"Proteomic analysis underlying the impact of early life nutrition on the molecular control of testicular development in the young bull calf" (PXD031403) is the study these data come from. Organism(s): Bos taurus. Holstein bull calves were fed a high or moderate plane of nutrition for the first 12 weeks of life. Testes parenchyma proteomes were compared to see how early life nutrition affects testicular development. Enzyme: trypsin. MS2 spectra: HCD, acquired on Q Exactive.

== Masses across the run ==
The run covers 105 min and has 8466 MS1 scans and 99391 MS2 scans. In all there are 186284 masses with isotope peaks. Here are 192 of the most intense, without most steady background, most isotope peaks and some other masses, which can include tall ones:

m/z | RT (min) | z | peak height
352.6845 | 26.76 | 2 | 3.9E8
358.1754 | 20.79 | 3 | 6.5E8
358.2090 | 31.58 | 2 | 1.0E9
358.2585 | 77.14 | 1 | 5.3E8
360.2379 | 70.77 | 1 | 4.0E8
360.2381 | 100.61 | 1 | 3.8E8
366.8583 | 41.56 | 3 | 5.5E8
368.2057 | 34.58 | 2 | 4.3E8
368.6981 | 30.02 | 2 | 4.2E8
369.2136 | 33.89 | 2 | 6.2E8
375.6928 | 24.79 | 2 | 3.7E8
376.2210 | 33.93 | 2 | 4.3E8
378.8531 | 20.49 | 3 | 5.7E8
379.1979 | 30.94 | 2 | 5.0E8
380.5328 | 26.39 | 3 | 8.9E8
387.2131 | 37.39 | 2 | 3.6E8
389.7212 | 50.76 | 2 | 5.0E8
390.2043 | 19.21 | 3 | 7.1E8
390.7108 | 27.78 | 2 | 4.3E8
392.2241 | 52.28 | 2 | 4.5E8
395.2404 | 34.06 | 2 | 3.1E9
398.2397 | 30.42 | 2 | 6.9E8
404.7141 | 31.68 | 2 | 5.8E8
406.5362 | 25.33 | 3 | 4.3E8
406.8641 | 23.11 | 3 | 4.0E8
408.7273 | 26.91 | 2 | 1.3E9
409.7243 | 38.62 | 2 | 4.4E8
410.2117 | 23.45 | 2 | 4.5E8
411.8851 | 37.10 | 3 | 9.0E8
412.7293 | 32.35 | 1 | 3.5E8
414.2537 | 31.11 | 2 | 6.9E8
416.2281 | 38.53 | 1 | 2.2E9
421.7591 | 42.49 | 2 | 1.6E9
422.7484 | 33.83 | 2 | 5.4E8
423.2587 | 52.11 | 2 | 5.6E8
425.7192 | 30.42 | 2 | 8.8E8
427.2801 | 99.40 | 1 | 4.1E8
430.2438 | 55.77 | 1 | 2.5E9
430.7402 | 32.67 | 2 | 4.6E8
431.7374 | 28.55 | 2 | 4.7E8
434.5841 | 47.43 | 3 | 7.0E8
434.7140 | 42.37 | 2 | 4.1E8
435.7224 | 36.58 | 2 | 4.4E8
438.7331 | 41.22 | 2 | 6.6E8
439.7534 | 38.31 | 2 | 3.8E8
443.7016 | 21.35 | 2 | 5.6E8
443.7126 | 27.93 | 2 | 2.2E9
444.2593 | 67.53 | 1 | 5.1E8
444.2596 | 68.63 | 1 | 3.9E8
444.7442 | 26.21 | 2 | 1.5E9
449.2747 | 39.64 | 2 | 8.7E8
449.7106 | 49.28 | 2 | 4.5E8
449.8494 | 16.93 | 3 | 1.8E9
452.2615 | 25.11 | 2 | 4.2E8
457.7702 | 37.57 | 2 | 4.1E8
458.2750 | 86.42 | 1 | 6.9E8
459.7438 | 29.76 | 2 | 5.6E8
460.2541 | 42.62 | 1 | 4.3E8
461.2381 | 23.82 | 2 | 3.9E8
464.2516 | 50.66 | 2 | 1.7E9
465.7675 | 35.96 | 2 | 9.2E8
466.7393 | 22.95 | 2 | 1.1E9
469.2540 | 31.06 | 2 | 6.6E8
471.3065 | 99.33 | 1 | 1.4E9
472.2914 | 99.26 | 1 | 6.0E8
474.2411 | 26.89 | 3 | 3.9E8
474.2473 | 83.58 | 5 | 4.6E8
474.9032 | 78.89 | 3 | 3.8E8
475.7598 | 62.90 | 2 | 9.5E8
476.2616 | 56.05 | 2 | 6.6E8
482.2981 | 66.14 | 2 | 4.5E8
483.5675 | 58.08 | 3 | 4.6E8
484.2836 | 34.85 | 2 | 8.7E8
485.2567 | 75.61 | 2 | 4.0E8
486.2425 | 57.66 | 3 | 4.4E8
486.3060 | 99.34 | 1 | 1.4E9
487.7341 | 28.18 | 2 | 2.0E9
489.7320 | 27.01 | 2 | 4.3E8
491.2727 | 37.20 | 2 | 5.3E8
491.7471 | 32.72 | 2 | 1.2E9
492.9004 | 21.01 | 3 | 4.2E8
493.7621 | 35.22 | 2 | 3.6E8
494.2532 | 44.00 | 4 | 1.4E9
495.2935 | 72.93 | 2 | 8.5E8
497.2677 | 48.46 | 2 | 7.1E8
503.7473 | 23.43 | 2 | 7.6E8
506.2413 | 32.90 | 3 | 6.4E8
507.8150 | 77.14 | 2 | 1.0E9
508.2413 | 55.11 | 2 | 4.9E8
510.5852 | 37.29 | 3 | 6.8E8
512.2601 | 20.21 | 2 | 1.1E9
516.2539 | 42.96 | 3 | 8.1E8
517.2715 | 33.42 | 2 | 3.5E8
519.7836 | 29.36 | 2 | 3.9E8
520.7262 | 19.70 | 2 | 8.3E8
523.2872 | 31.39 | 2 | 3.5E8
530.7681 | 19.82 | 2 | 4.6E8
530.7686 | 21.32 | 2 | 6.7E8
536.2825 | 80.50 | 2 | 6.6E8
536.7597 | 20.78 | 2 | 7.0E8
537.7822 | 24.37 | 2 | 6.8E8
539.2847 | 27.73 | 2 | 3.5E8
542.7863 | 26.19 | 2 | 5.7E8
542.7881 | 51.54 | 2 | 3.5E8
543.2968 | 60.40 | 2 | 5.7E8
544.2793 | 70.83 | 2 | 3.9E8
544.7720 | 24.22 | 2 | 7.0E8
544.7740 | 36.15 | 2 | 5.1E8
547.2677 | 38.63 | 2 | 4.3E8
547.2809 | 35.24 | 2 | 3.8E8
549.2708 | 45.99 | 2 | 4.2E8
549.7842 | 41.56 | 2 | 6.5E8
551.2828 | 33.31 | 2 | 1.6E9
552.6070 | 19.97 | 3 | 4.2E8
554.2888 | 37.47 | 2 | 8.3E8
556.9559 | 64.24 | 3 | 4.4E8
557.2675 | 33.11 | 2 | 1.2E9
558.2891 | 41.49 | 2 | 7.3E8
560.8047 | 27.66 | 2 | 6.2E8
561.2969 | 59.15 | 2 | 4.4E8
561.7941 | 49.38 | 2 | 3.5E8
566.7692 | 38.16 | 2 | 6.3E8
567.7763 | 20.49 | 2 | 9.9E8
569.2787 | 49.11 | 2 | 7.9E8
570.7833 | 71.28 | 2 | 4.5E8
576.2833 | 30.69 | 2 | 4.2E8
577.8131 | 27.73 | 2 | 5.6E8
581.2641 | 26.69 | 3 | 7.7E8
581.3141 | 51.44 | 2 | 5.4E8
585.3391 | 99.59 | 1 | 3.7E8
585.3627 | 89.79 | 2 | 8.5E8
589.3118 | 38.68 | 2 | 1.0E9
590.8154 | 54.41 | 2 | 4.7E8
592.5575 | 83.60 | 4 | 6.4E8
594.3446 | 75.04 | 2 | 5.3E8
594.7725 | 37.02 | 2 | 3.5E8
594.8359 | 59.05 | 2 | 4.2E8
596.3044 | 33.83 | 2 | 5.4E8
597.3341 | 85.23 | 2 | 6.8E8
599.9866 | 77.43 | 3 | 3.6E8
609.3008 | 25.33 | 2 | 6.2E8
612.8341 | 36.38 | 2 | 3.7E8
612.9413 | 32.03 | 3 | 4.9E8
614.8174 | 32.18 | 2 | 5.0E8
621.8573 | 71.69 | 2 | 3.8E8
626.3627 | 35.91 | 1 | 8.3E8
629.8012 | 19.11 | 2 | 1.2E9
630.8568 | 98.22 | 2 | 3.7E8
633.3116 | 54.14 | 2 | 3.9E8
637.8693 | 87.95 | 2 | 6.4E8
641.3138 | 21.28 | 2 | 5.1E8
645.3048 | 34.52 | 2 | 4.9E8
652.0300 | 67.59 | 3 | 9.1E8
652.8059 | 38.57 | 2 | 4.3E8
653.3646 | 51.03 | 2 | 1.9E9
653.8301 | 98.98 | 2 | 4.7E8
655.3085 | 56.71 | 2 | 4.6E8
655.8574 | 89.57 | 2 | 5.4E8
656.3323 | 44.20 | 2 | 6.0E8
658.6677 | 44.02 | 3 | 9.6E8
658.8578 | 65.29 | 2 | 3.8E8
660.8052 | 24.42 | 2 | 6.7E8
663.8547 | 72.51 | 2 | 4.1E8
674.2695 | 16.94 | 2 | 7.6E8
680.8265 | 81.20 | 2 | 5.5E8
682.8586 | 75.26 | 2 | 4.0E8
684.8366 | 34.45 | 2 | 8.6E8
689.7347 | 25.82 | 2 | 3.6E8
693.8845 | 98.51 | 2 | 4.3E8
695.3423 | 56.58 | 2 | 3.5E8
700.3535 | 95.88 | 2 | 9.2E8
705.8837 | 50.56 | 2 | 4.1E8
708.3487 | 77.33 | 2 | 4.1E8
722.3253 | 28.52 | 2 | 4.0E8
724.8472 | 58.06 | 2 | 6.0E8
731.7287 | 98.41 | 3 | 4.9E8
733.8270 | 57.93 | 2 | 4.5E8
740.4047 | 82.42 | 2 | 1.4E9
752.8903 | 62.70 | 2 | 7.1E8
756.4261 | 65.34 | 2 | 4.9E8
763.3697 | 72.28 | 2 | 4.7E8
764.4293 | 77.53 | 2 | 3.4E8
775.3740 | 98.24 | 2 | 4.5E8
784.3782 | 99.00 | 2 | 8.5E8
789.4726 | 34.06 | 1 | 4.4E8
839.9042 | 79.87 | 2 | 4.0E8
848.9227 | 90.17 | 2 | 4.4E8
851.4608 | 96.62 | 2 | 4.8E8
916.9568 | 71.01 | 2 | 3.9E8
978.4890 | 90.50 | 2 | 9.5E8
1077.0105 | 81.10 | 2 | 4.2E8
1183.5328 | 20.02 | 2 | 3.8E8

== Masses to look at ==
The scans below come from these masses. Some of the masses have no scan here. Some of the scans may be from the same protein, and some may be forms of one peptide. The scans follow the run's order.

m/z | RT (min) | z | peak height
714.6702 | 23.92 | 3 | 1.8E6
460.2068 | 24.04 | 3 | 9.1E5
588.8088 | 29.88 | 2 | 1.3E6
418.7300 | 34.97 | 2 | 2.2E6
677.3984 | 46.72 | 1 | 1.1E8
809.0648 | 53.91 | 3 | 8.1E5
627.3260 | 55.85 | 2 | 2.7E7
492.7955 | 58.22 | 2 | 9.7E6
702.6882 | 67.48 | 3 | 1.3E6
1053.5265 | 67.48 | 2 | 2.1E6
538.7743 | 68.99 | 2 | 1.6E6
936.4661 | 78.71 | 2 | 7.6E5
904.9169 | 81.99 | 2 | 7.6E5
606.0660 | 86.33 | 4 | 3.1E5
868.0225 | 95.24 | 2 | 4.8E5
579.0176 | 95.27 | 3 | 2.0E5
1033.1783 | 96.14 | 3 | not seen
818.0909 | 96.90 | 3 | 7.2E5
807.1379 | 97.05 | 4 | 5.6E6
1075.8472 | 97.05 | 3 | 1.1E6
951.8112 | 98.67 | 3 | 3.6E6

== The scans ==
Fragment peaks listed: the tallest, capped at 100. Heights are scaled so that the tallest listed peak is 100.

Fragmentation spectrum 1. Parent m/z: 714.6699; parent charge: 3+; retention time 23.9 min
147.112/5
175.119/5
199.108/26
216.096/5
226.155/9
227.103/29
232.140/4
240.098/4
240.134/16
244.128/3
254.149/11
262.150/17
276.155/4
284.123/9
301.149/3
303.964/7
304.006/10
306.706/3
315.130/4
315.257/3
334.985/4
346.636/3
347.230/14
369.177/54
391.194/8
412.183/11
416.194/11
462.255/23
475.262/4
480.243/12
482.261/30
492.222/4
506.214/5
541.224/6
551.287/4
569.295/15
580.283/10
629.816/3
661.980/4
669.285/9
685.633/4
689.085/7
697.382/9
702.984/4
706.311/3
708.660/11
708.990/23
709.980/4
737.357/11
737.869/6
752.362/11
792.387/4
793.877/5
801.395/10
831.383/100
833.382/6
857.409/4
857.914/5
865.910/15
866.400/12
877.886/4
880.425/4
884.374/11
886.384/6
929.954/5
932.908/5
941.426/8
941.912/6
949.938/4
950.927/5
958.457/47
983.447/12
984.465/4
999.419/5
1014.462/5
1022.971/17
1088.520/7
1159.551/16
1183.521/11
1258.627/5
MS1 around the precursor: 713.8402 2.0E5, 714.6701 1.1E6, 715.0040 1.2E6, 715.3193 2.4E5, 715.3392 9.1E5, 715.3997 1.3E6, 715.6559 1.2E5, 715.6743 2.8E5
Peptide call: PEGQEQSQVAEKPVEDESR (99%)
Protein: Inter-alpha-trypsin inhibitor heavy chain H4 (ITIH4, Q3T052)
Labelled peaks: [(175.119, "y1"), (262.150, "y2"), (391.194, "y3"), (506.214, "y4"), (831.383, "y7"), (416.194, "y7^2"), (480.243, "y8^2"), (1088.520, "y9"), (1159.551, "y10"), (580.283, "y10^2"), (1258.627, "y11"), (629.816, "y11^2"), (737.357, "y13^2"), (801.395, "y14^2"), (865.910, "y15^2"), (929.954, "y16^2"), (958.457, "y17^2"), (1022.971, "y18^2"), (227.103, "b2"), (284.123, "b3"), (412.183, "b4"), (541.224, "b5"), (669.285, "b6"), (884.374, "b8"), (983.447, "b9"), (1183.521, "b11"), (792.387, "y14-18^2"), (857.409, "y15-17^2"), (949.938, "y17-17^2"), (1014.462, "y18-17^2"), (199.108, "a2"), (708.660, "p-18^3"), (708.990, "p-17^3"), (216.096, "internal QS"), (226.155, "internal KP"), (315.130, "internal EGQ"), (857.914, "y15-17^2 isotope")]

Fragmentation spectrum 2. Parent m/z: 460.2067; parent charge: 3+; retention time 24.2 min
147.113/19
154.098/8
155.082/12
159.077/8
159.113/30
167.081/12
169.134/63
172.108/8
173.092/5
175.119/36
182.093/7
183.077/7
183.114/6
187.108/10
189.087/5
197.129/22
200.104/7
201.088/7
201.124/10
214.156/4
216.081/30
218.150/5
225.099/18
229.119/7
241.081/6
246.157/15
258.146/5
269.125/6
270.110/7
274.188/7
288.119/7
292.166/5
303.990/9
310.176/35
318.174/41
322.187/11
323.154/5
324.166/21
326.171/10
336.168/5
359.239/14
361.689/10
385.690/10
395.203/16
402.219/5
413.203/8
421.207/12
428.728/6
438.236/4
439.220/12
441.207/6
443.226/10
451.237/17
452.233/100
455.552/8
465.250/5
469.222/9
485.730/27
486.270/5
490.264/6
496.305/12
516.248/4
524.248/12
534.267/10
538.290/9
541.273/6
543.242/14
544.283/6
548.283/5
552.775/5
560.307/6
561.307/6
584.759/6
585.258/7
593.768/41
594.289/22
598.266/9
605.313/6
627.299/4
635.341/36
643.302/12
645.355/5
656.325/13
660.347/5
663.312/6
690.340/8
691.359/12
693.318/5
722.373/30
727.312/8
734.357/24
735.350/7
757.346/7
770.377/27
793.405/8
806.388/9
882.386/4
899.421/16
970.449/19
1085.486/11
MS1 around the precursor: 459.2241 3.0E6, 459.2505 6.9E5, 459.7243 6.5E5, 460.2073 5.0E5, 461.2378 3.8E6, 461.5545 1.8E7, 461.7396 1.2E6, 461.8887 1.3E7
Peptide call: SHVAEQEEM[Oxidation]FR (90%)
Protein: Inter-alpha-trypsin inhibitor heavy chain H4 (ITIH4, Q3T052)
Labelled peaks: [(175.119, "y1"), (322.187, "y2"), (469.222, "y3"), (598.266, "y4"), (727.312, "y5"), (225.099, "b2"), (324.166, "b3"), (395.203, "b4"), (524.248, "b5"), (534.267, "y4-64"), (663.312, "y5-64")]

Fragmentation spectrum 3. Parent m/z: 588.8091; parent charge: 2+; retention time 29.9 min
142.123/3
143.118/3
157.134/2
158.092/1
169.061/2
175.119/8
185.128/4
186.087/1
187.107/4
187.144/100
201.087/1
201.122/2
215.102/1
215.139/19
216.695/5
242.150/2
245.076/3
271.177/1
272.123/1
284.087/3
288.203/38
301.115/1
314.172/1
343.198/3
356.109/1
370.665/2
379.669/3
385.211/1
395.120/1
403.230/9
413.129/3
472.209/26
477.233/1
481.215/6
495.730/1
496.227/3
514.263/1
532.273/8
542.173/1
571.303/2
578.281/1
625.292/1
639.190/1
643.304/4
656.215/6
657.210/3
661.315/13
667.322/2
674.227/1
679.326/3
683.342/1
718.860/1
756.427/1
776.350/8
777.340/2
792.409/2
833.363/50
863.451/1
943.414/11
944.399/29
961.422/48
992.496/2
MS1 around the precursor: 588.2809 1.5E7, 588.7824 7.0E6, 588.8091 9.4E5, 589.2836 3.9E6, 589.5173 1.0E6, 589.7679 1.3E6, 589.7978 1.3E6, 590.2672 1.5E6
Peptide call: none found

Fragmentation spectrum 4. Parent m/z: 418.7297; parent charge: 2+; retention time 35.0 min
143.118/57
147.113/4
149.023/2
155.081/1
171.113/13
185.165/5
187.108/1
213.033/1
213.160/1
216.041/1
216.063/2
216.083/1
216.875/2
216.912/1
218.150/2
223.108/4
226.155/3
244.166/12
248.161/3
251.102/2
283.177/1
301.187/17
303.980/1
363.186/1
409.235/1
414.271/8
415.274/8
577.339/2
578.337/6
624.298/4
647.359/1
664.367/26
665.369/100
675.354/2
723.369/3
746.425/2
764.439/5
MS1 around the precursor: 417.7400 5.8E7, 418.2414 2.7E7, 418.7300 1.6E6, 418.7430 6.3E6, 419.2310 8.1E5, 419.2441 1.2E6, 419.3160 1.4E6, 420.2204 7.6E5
Peptide call: IVNFDTK (90%)
Protein: Glycosyltransferase 8 domain-containing protein 1 (GLT8D1, Q5E9E7)
Labelled peaks: [(147.113, "y1"), (248.161, "y2"), (363.186, "y3"), (624.298, "y5"), (723.369, "y6"), (213.160, "b2"), (185.165, "a2")]

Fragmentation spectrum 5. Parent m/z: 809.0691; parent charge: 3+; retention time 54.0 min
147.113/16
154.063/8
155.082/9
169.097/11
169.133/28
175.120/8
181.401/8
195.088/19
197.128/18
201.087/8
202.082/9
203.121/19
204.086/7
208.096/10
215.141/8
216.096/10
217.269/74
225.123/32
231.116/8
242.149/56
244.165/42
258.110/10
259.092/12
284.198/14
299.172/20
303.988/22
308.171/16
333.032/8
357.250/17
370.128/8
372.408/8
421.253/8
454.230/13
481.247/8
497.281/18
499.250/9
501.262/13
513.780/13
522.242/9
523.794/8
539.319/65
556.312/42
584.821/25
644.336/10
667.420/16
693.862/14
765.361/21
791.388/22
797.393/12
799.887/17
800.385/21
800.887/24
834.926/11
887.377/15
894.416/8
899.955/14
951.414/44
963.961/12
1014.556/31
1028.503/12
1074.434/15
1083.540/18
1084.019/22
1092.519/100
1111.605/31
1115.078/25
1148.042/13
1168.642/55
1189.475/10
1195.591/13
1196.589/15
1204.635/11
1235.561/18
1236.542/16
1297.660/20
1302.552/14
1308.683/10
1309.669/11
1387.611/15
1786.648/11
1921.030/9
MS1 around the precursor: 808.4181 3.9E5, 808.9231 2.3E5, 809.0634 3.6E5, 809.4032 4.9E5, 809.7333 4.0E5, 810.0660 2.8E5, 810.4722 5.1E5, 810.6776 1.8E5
Peptide call: LQGAEEEEELEGPPSYKPPTPK (90%)
Protein: Nectin cell adhesion molecule 2 (NECTIN2, A0A3Q1MRJ9)
Labelled peaks: [(147.113, "y1"), (244.165, "y2"), (539.319, "y5"), (667.420, "y6"), (1014.556, "y9"), (1111.605, "y10"), (556.312, "y10^2"), (1168.642, "y11"), (584.821, "y11^2"), (1297.660, "y12"), (834.926, "y15^2"), (963.961, "y17^2"), (1028.503, "y18^2"), (1092.519, "y20^2"), (242.149, "b2"), (299.172, "b3"), (499.250, "b5"), (1084.019, "y20-17^2"), (1148.042, "y21-17^2"), (225.123, "b2-17"), (481.247, "b5-18"), (155.082, "internal GP"), (201.087, "internal AE"), (258.110, "internal GAE"), (259.092, "internal EE")]

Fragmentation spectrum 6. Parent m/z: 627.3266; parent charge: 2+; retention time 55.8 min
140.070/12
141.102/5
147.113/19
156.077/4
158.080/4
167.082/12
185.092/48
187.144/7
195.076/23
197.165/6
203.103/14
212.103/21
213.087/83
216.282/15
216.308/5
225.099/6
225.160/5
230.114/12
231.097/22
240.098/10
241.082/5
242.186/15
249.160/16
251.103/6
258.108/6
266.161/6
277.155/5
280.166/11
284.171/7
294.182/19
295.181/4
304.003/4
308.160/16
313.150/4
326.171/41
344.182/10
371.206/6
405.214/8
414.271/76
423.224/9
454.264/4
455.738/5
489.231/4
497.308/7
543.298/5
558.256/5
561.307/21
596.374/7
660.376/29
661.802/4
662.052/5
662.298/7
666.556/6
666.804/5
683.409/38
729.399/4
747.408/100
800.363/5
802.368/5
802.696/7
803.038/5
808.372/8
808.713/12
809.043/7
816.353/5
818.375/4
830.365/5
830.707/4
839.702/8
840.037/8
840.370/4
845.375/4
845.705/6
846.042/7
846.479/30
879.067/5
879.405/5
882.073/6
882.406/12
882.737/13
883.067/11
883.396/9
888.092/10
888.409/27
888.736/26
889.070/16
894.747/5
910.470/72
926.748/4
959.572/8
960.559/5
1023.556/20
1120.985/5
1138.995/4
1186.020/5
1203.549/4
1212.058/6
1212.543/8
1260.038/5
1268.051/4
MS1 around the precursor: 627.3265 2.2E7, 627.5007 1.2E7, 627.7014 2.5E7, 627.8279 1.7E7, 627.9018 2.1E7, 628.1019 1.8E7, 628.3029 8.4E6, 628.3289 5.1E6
Peptide call: ETLYSVM[Oxidation]PGLK (99%)
Protein: Inter-alpha-trypsin inhibitor heavy chain H4 (ITIH4, Q3T052)
Labelled peaks: [(147.113, "y1"), (414.271, "y4"), (561.307, "y5"), (660.376, "y6"), (747.408, "y7"), (910.470, "y8"), (455.738, "y8^2"), (1023.556, "y9"), (231.097, "b2"), (344.182, "b3"), (242.186, "y2-18"), (497.308, "y5-64"), (596.374, "y6-64"), (683.409, "y7-64"), (729.399, "y7-18"), (846.479, "y8-64"), (213.087, "b2-18"), (326.171, "b3-18"), (489.231, "b4-18"), (203.103, "a2"), (249.160, "internal LY-28"), (251.103, "internal YS"), (277.155, "internal LY")]

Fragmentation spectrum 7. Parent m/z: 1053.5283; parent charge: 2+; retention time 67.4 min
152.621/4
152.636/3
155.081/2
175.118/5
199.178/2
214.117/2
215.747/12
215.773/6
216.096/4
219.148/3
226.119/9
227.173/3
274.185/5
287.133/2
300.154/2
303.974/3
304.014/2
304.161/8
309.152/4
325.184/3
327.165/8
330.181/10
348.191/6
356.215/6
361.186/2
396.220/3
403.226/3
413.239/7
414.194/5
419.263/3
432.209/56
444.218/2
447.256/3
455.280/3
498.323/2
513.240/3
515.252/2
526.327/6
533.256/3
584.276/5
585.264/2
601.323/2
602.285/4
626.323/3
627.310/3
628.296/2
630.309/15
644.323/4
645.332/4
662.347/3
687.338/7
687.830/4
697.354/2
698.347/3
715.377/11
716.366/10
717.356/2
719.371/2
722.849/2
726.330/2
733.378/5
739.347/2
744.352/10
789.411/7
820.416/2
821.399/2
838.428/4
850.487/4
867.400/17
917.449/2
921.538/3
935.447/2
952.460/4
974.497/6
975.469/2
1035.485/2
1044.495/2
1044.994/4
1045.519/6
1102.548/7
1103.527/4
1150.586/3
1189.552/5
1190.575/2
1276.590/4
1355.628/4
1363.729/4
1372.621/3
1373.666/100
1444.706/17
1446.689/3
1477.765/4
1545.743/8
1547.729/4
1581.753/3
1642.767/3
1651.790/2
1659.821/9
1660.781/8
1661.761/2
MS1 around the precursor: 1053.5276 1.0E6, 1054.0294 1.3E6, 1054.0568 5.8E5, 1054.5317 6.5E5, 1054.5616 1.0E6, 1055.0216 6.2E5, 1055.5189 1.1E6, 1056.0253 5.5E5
Peptide call: LSFVNTAPSSGAGQGSELEVR (99%)
Protein: Nectin cell adhesion molecule 2 (NECTIN2, A0A3Q1MRJ9)
Labelled peaks: [(175.118, "y1"), (274.185, "y2"), (403.226, "y3"), (789.411, "y7"), (974.497, "y9"), (1045.519, "y10"), (1102.548, "y11"), (1189.552, "y12"), (1276.590, "y13"), (1373.666, "y14"), (687.338, "y14^2"), (1444.706, "y15"), (722.849, "y15^2"), (1545.743, "y16"), (1659.821, "y17"), (348.191, "b3"), (447.256, "b4"), (662.347, "b6"), (733.378, "b7"), (917.449, "b9"), (630.309, "y13-17^2"), (1355.628, "y14-18"), (1642.767, "y17-17"), (821.399, "y17-18^2"), (330.181, "b3-18"), (645.332, "b6-17"), (715.377, "b7-18"), (716.366, "b7-17"), (1044.495, "b11-17"), (419.263, "a4"), (1044.994, "p-17^2"), (214.117, "internal VN"), (216.096, "internal NT"), (287.133, "internal NTA"), (361.186, "internal FVN")]
Probably mixed in: IIEVAPQVATQNVNPTPGATS, 2+, precursor 1054.05. Ions: b2 227.173, b3 356.215, y5 432.209, y6 533.256, y8 744.352, b9 921.538

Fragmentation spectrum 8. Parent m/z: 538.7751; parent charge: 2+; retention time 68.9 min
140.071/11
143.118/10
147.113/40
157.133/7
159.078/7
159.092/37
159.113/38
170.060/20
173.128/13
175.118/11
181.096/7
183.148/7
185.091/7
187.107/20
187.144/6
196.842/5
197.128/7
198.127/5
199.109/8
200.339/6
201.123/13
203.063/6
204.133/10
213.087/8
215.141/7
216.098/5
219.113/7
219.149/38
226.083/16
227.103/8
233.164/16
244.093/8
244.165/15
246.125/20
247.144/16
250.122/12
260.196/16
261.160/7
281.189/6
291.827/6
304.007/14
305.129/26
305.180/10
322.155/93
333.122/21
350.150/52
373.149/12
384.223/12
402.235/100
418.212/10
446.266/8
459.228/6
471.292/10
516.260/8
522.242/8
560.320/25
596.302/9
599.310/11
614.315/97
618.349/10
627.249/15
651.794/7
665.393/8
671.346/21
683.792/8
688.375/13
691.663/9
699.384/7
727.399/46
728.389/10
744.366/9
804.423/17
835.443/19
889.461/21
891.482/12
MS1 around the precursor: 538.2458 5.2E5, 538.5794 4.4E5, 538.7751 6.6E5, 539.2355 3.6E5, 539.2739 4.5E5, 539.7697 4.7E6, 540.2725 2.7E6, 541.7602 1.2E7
Peptide call: WYIPDPTGK (99%)
Protein: Glycosyltransferase 8 domain-containing protein 1 (GLT8D1, Q5E9E7)
Labelled peaks: [(147.113, "y1"), (204.133, "y2"), (305.180, "y3"), (402.235, "y4"), (614.315, "y6"), (727.399, "y7"), (350.150, "b2"), (187.107, "y2-17"), (384.223, "y4-18"), (596.302, "y6-18"), (322.155, "a2"), (159.078, "internal TG"), (181.096, "internal PT-18"), (185.091, "internal PD-28"), (199.109, "internal PT"), (213.087, "internal PD"), (159.092, "W immonium")]

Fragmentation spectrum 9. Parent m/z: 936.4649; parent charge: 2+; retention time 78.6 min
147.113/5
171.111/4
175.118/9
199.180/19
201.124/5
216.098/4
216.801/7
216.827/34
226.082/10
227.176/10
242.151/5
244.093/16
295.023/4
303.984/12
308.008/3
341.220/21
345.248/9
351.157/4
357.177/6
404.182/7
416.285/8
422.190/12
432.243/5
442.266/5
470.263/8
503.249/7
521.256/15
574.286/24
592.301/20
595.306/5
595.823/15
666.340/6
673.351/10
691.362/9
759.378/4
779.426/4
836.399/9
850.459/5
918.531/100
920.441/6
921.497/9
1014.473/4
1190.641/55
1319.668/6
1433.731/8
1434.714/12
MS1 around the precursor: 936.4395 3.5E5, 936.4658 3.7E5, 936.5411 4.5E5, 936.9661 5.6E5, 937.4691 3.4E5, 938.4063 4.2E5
Peptide call: no confident match

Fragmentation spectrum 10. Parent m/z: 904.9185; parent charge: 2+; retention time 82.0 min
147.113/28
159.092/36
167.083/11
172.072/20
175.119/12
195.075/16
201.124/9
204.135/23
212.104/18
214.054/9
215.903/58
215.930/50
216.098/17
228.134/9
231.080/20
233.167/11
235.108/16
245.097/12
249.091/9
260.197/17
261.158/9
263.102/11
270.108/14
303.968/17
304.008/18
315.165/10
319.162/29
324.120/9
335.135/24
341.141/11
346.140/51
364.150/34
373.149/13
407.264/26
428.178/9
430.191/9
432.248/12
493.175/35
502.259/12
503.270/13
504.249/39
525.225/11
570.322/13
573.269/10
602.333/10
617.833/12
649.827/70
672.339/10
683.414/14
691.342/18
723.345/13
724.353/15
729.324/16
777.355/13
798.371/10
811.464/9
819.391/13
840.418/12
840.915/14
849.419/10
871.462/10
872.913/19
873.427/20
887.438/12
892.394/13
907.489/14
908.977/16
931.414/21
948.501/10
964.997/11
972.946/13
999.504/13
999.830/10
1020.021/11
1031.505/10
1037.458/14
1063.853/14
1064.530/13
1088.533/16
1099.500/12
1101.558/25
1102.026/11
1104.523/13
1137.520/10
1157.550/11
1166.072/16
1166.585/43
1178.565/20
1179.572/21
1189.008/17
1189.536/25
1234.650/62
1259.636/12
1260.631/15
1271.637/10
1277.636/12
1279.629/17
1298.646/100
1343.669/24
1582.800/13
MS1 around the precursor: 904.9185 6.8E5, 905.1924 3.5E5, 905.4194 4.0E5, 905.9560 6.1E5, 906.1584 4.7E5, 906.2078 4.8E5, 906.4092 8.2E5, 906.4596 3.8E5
Peptide call: DFTM[Oxidation]PM[Oxidation]QDQLYFIK (99%)
Protein: Ovarian and testicular apolipoprotein N (ApoN, Q68RU0)
Labelled peaks: [(147.113, "y1"), (260.197, "y2"), (407.264, "y3"), (683.414, "y5"), (1298.646, "y10"), (649.827, "y10^2"), (723.345, "y11^2"), (263.102, "b2"), (364.150, "b3"), (1234.650, "y10-64"), (691.342, "y11-64^2"), (346.140, "b3-18"), (493.175, "b4-18"), (235.108, "a2"), (872.913, "p-64^2"), (729.324, "internal PM[Oxidation]QDQL")]

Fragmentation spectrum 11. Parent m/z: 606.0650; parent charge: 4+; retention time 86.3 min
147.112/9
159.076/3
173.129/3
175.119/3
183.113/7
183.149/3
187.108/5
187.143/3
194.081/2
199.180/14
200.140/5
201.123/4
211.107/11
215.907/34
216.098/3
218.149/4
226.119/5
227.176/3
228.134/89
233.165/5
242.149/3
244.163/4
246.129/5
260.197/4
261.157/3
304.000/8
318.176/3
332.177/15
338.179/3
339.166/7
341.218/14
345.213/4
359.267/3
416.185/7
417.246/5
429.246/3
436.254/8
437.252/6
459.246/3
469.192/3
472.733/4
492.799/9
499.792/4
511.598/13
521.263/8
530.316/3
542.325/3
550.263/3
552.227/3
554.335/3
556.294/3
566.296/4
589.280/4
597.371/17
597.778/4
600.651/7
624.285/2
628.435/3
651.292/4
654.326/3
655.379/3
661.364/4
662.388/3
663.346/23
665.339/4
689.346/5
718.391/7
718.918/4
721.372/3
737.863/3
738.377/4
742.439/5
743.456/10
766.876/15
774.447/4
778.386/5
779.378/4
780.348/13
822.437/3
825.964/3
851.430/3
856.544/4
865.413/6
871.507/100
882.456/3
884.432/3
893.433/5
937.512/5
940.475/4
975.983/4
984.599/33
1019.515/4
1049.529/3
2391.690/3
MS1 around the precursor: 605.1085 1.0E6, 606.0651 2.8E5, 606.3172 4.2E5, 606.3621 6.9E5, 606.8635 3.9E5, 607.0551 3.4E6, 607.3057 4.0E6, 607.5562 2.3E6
Peptide call: LLGTSADVDIHHLASLDPEVYR (90%)
Protein: HECT-type E3 ubiquitin transferase (UBE3C, F1N703)
Labelled peaks: [(175.119, "y1"), (338.179, "y2"), (437.252, "y3"), (566.296, "y4"), (663.346, "y5"), (332.177, "y5^2"), (778.386, "y6"), (1049.529, "y9"), (882.456, "y15^2"), (227.176, "b2"), (822.437, "b16^2"), (199.180, "a2")]

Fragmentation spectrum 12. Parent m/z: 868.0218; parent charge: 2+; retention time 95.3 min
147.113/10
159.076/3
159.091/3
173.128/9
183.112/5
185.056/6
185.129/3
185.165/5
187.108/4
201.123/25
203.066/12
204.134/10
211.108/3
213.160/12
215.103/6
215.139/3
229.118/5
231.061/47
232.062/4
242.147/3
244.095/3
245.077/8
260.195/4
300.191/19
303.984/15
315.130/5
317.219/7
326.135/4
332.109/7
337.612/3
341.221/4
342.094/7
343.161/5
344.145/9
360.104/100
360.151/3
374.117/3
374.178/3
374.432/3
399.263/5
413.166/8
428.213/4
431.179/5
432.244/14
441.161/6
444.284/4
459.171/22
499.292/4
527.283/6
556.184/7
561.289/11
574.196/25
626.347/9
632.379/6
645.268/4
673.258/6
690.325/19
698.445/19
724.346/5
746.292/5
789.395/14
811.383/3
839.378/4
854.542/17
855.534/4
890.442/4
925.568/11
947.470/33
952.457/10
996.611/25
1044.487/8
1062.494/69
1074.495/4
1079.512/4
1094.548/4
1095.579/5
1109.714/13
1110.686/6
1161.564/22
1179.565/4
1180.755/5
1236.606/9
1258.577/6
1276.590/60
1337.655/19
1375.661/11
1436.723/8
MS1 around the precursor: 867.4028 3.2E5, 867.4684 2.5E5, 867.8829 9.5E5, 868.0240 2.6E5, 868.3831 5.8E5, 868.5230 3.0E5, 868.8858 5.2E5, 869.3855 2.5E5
Peptide call: IVVDQAIAAGVPVEIIK (90%)
Protein: Guanylate cyclase soluble subunit alpha-1 (GUCY1A1, P19687)
Labelled peaks: [(147.113, "y1"), (260.195, "y2"), (698.445, "y6"), (854.542, "y8"), (925.568, "y9"), (996.611, "y10"), (1109.714, "y11"), (213.160, "b2"), (626.347, "b6"), (185.165, "a2")]

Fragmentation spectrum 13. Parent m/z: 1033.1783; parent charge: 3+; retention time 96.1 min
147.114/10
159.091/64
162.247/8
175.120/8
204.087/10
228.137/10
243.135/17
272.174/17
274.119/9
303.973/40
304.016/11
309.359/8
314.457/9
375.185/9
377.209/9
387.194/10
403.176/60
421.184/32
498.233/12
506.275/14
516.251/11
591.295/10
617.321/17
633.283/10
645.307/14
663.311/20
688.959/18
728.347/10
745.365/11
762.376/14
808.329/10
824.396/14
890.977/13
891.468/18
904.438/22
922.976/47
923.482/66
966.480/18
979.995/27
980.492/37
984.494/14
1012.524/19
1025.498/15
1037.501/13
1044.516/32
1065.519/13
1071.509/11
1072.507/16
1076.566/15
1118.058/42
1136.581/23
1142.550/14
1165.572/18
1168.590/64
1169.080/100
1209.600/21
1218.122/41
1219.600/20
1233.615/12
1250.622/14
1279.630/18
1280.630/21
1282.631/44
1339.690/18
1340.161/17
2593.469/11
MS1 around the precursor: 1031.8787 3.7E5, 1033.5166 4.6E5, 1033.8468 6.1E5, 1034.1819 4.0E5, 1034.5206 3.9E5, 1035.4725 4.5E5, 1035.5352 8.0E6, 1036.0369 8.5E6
Peptide call: FSWIEVTFENPQVQIHASPEHVVM[Oxidation]TR (98%)
Protein: Inter-alpha-trypsin inhibitor heavy chain H4 (ITIH4, Q3T052)
Labelled peaks: [(175.120, "y1"), (984.494, "y8"), (1071.509, "y9"), (1142.550, "y10"), (1279.630, "y11"), (922.976, "y16^2"), (979.995, "y17^2"), (1044.516, "y18^2"), (1118.058, "y19^2"), (1168.590, "y20^2"), (1218.122, "y21^2"), (1282.631, "y22^2"), (421.184, "b3"), (663.311, "b5"), (762.376, "b6"), (966.480, "y8-18"), (890.977, "y16-64^2"), (1012.524, "y18-64^2"), (1136.581, "y20-64^2"), (1209.600, "y21-17^2"), (403.176, "b3-18"), (516.251, "b4-18"), (645.307, "b5-18"), (243.135, "internal IE"), (274.119, "internal SW"), (159.091, "W immonium"), (923.482, "y16^2 isotope"), (980.492, "y17^2 isotope"), (1280.630, "y11 isotope")]

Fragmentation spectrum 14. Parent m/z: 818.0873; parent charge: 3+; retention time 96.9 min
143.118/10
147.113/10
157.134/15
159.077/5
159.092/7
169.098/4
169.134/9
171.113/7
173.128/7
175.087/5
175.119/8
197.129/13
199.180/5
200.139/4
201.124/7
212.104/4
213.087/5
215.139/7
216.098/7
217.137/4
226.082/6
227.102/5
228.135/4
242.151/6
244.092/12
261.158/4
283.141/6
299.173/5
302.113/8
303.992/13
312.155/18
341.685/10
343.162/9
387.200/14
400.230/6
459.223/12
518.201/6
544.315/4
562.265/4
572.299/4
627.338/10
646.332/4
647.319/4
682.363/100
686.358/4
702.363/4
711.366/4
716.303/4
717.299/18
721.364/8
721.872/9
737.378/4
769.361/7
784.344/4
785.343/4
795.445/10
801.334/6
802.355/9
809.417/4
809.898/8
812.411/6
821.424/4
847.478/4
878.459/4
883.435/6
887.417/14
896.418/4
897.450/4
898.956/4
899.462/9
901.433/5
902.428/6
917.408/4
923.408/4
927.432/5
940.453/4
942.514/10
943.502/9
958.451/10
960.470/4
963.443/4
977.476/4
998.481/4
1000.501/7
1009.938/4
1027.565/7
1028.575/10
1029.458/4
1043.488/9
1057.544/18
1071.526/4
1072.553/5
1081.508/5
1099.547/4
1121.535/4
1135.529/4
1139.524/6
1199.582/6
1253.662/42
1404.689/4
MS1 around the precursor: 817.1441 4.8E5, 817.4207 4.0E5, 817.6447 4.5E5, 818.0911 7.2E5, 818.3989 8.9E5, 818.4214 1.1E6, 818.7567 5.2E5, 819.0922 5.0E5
Peptide call: NEVSDSGIVGLQPVDFIPNAPQR (99%)
Protein: Glycosyltransferase 8 domain-containing protein 1 (GLT8D1, Q5E9E7)
Labelled peaks: [(175.119, "y1"), (400.230, "y3"), (682.363, "y6"), (341.685, "y6^2"), (795.445, "y7"), (942.514, "y8"), (1057.544, "y9"), (1253.662, "y11"), (627.338, "y11^2"), (244.092, "b2"), (343.162, "b3"), (802.355, "b8"), (901.433, "b9"), (958.451, "b10"), (1071.526, "b11"), (1199.582, "b12"), (226.082, "b2-18"), (784.344, "b8-18"), (785.343, "b8-17"), (216.098, "a2"), (812.411, "p-17^3"), (283.141, "internal PNA"), (299.173, "internal GLQ"), (312.155, "internal PVD"), (459.223, "internal PVDF")]

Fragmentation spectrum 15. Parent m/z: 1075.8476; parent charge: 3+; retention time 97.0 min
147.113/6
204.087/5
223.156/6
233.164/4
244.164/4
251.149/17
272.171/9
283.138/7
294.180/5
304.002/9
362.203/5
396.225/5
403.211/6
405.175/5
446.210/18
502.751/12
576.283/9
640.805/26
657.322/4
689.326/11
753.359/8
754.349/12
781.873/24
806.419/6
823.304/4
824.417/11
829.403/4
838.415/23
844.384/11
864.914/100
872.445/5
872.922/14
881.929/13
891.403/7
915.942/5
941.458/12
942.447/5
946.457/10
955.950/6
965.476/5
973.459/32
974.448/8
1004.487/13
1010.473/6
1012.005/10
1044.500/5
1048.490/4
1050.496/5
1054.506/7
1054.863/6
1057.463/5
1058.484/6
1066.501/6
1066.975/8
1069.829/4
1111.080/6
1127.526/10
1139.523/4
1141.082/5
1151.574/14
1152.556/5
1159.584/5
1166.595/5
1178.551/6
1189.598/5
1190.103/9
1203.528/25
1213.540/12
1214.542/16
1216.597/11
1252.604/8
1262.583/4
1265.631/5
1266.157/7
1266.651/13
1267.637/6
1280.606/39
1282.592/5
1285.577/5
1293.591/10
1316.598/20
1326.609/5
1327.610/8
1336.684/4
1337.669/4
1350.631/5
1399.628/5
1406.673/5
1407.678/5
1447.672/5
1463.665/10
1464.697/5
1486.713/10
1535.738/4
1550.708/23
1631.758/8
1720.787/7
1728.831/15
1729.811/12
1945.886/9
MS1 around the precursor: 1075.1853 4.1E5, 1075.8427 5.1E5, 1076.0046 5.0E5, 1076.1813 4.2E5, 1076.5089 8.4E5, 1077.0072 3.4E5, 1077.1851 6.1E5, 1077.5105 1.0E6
Peptide call: HLQM[Oxidation]DIHIFEPQGISFLETESTFM[Oxidation]TNK (99%)
Protein: Inter-alpha-trypsin inhibitor heavy chain H4 (ITIH4, Q3T052)
Labelled peaks: [(147.113, "y1"), (362.203, "y3"), (844.384, "y7"), (1203.528, "y10"), (1316.598, "y11"), (1463.665, "y12"), (1550.708, "y13"), (1720.787, "y15"), (1945.886, "y17"), (973.459, "y17^2"), (1350.631, "y23^2"), (251.149, "b2"), (754.349, "b6"), (891.403, "b7"), (446.210, "b7^2"), (1004.487, "b8"), (502.751, "b8^2"), (1151.574, "b9"), (576.283, "b9^2"), (1280.606, "b10"), (640.805, "b10^2"), (689.326, "b11^2"), (753.359, "b12^2"), (781.873, "b13^2"), (838.415, "b14^2"), (881.929, "b15^2"), (1012.005, "b17^2"), (1010.473, "y9-64"), (1139.523, "y10-64"), (915.942, "y16-18^2"), (941.458, "y17-64^2"), (1535.738, "y26-18^2"), (1262.583, "b10-18"), (829.403, "b14-18^2"), (872.922, "b15-18^2"), (946.457, "b16-18^2"), (223.156, "a2"), (1252.604, "a10"), (1054.506, "p-64^3"), (1069.829, "p-18^3"), (283.138, "internal PQG"), (396.225, "internal PQGI")]

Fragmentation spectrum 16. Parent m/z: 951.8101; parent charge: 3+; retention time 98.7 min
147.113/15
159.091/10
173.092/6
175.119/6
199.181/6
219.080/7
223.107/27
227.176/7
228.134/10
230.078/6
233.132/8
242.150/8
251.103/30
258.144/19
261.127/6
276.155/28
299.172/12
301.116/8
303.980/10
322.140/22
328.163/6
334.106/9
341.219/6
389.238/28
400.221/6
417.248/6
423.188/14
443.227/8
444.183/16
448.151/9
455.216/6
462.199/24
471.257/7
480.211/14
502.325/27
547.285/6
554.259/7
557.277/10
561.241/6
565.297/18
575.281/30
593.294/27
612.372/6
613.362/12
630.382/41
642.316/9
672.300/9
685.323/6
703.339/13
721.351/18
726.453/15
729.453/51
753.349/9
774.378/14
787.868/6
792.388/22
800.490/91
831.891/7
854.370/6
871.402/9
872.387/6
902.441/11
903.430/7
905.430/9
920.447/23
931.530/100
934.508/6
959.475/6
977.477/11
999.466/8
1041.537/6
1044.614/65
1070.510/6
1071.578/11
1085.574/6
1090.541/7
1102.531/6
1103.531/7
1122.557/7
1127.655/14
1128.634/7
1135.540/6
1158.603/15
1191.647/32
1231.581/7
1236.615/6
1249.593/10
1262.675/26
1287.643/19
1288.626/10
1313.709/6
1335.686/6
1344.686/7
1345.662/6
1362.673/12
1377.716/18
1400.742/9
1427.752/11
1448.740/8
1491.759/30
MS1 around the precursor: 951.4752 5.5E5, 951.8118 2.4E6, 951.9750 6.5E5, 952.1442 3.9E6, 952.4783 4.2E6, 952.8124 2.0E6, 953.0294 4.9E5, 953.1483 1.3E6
Peptide call: SYATGIQAQGGTNINDAM[Oxidation]LMAVQLLEK (99%)
Protein: Inter-alpha-trypsin inhibitor heavy chain H4 (ITIH4, Q3T052)
Labelled peaks: [(147.113, "y1"), (276.155, "y2"), (389.238, "y3"), (502.325, "y4"), (630.382, "y5"), (729.453, "y6"), (800.490, "y7"), (931.530, "y8"), (1044.614, "y9"), (1191.647, "y10"), (1262.675, "y11"), (1377.716, "y12"), (1491.759, "y13"), (251.103, "b2"), (322.140, "b3"), (423.188, "b4"), (480.211, "b5"), (593.294, "b6"), (721.351, "b7"), (792.388, "b8"), (920.447, "b9"), (977.477, "b10"), (1135.540, "b12"), (1249.593, "b13"), (1362.673, "b14"), (258.144, "y2-18"), (612.372, "y5-18"), (613.362, "y5-17"), (1127.655, "y10-64"), (1313.709, "y12-64"), (1427.752, "y13-64"), (1122.557, "y21-17^2"), (462.199, "b5-18"), (575.281, "b6-18"), (703.339, "b7-18"), (774.378, "b8-18"), (902.441, "b9-18"), (903.430, "b9-17"), (1231.581, "b13-18"), (223.107, "a2"), (565.297, "a6"), (173.092, "internal AT"), (199.181, "internal LL-28"), (219.080, "internal AM[Oxidation]"), (227.176, "internal LL"), (228.134, "internal NI"), (230.078, "internal ND"), (233.132, "internal M[Oxidation]L-28"), (242.150, "internal IQ"), (261.127, "internal M[Oxidation]L"), (299.172, "internal GIQ"), (301.116, "internal NDA"), (328.163, "internal QAQ"), (334.106, "internal DAM[Oxidation]"), (341.219, "internal VQL"), (400.221, "internal TGIQ"), (443.227, "internal TNIN"), (448.151, "internal NDAM[Oxidation]")]

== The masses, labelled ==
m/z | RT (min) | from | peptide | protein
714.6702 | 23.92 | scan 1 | PEGQEQSQVAEKPVEDESR | ITIH4
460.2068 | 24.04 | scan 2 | SHVAEQEEM[Oxidation]FR | ITIH4
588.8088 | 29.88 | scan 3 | unknown | -
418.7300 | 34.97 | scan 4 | IVNFDTK | GLT8D1
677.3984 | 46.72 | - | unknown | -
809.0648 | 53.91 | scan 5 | LQGAEEEEELEGPPSYKPPTPK | NECTIN2
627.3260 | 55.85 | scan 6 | ETLYSVM[Oxidation]PGLK | ITIH4
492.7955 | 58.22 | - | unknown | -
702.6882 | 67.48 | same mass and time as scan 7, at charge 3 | LSFVNTAPSSGAGQGSELEVR | NECTIN2
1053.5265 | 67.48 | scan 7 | LSFVNTAPSSGAGQGSELEVR | NECTIN2
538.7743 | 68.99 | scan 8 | WYIPDPTGK | GLT8D1
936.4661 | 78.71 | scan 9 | unknown | -
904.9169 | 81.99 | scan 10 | DFTM[Oxidation]PM[Oxidation]QDQLYFIK | ApoN
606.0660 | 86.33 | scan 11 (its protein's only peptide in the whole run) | LLGTSADVDIHHLASLDPEVYR | UBE3C (rests on one peptide)
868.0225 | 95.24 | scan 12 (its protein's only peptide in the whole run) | IVVDQAIAAGVPVEIIK | GUCY1A1 (rests on one peptide)
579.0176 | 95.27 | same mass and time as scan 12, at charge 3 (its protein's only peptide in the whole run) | IVVDQAIAAGVPVEIIK | GUCY1A1 (rests on one peptide)
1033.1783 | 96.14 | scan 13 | FSWIEVTFENPQVQIHASPEHVVM[Oxidation]TR | ITIH4
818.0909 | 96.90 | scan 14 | NEVSDSGIVGLQPVDFIPNAPQR | GLT8D1
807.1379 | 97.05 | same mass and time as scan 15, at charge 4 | HLQM[Oxidation]DIHIFEPQGISFLETESTFM[Oxidation]TNK | ITIH4
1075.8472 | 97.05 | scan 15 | HLQM[Oxidation]DIHIFEPQGISFLETESTFM[Oxidation]TNK | ITIH4
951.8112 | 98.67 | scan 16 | SYATGIQAQGGTNINDAM[Oxidation]LMAVQLLEK | ITIH4

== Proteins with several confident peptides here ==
- Scans 1, 2, 6, 13, 15 and 16: 6 peptides of Inter-alpha-trypsin inhibitor heavy chain H4 (ITIH4, Q3T052). These scans cover residues 172-198, 340-366, 525-535, 597-615, 766-791 and 802-812 of its 916 residues.
- Scans 4, 8 and 14: 3 peptides of Glycosyltransferase 8 domain-containing protein 1 (GLT8D1, Q5E9E7). These scans cover residues 35-57, 125-131 and 349-357 of its 371 residues.
- Scans 5 and 7: 2 peptides of Nectin cell adhesion molecule 2 (NECTIN2, A0A3Q1MRJ9). These scans cover residues 104-124 and 394-415 of its 539 residues.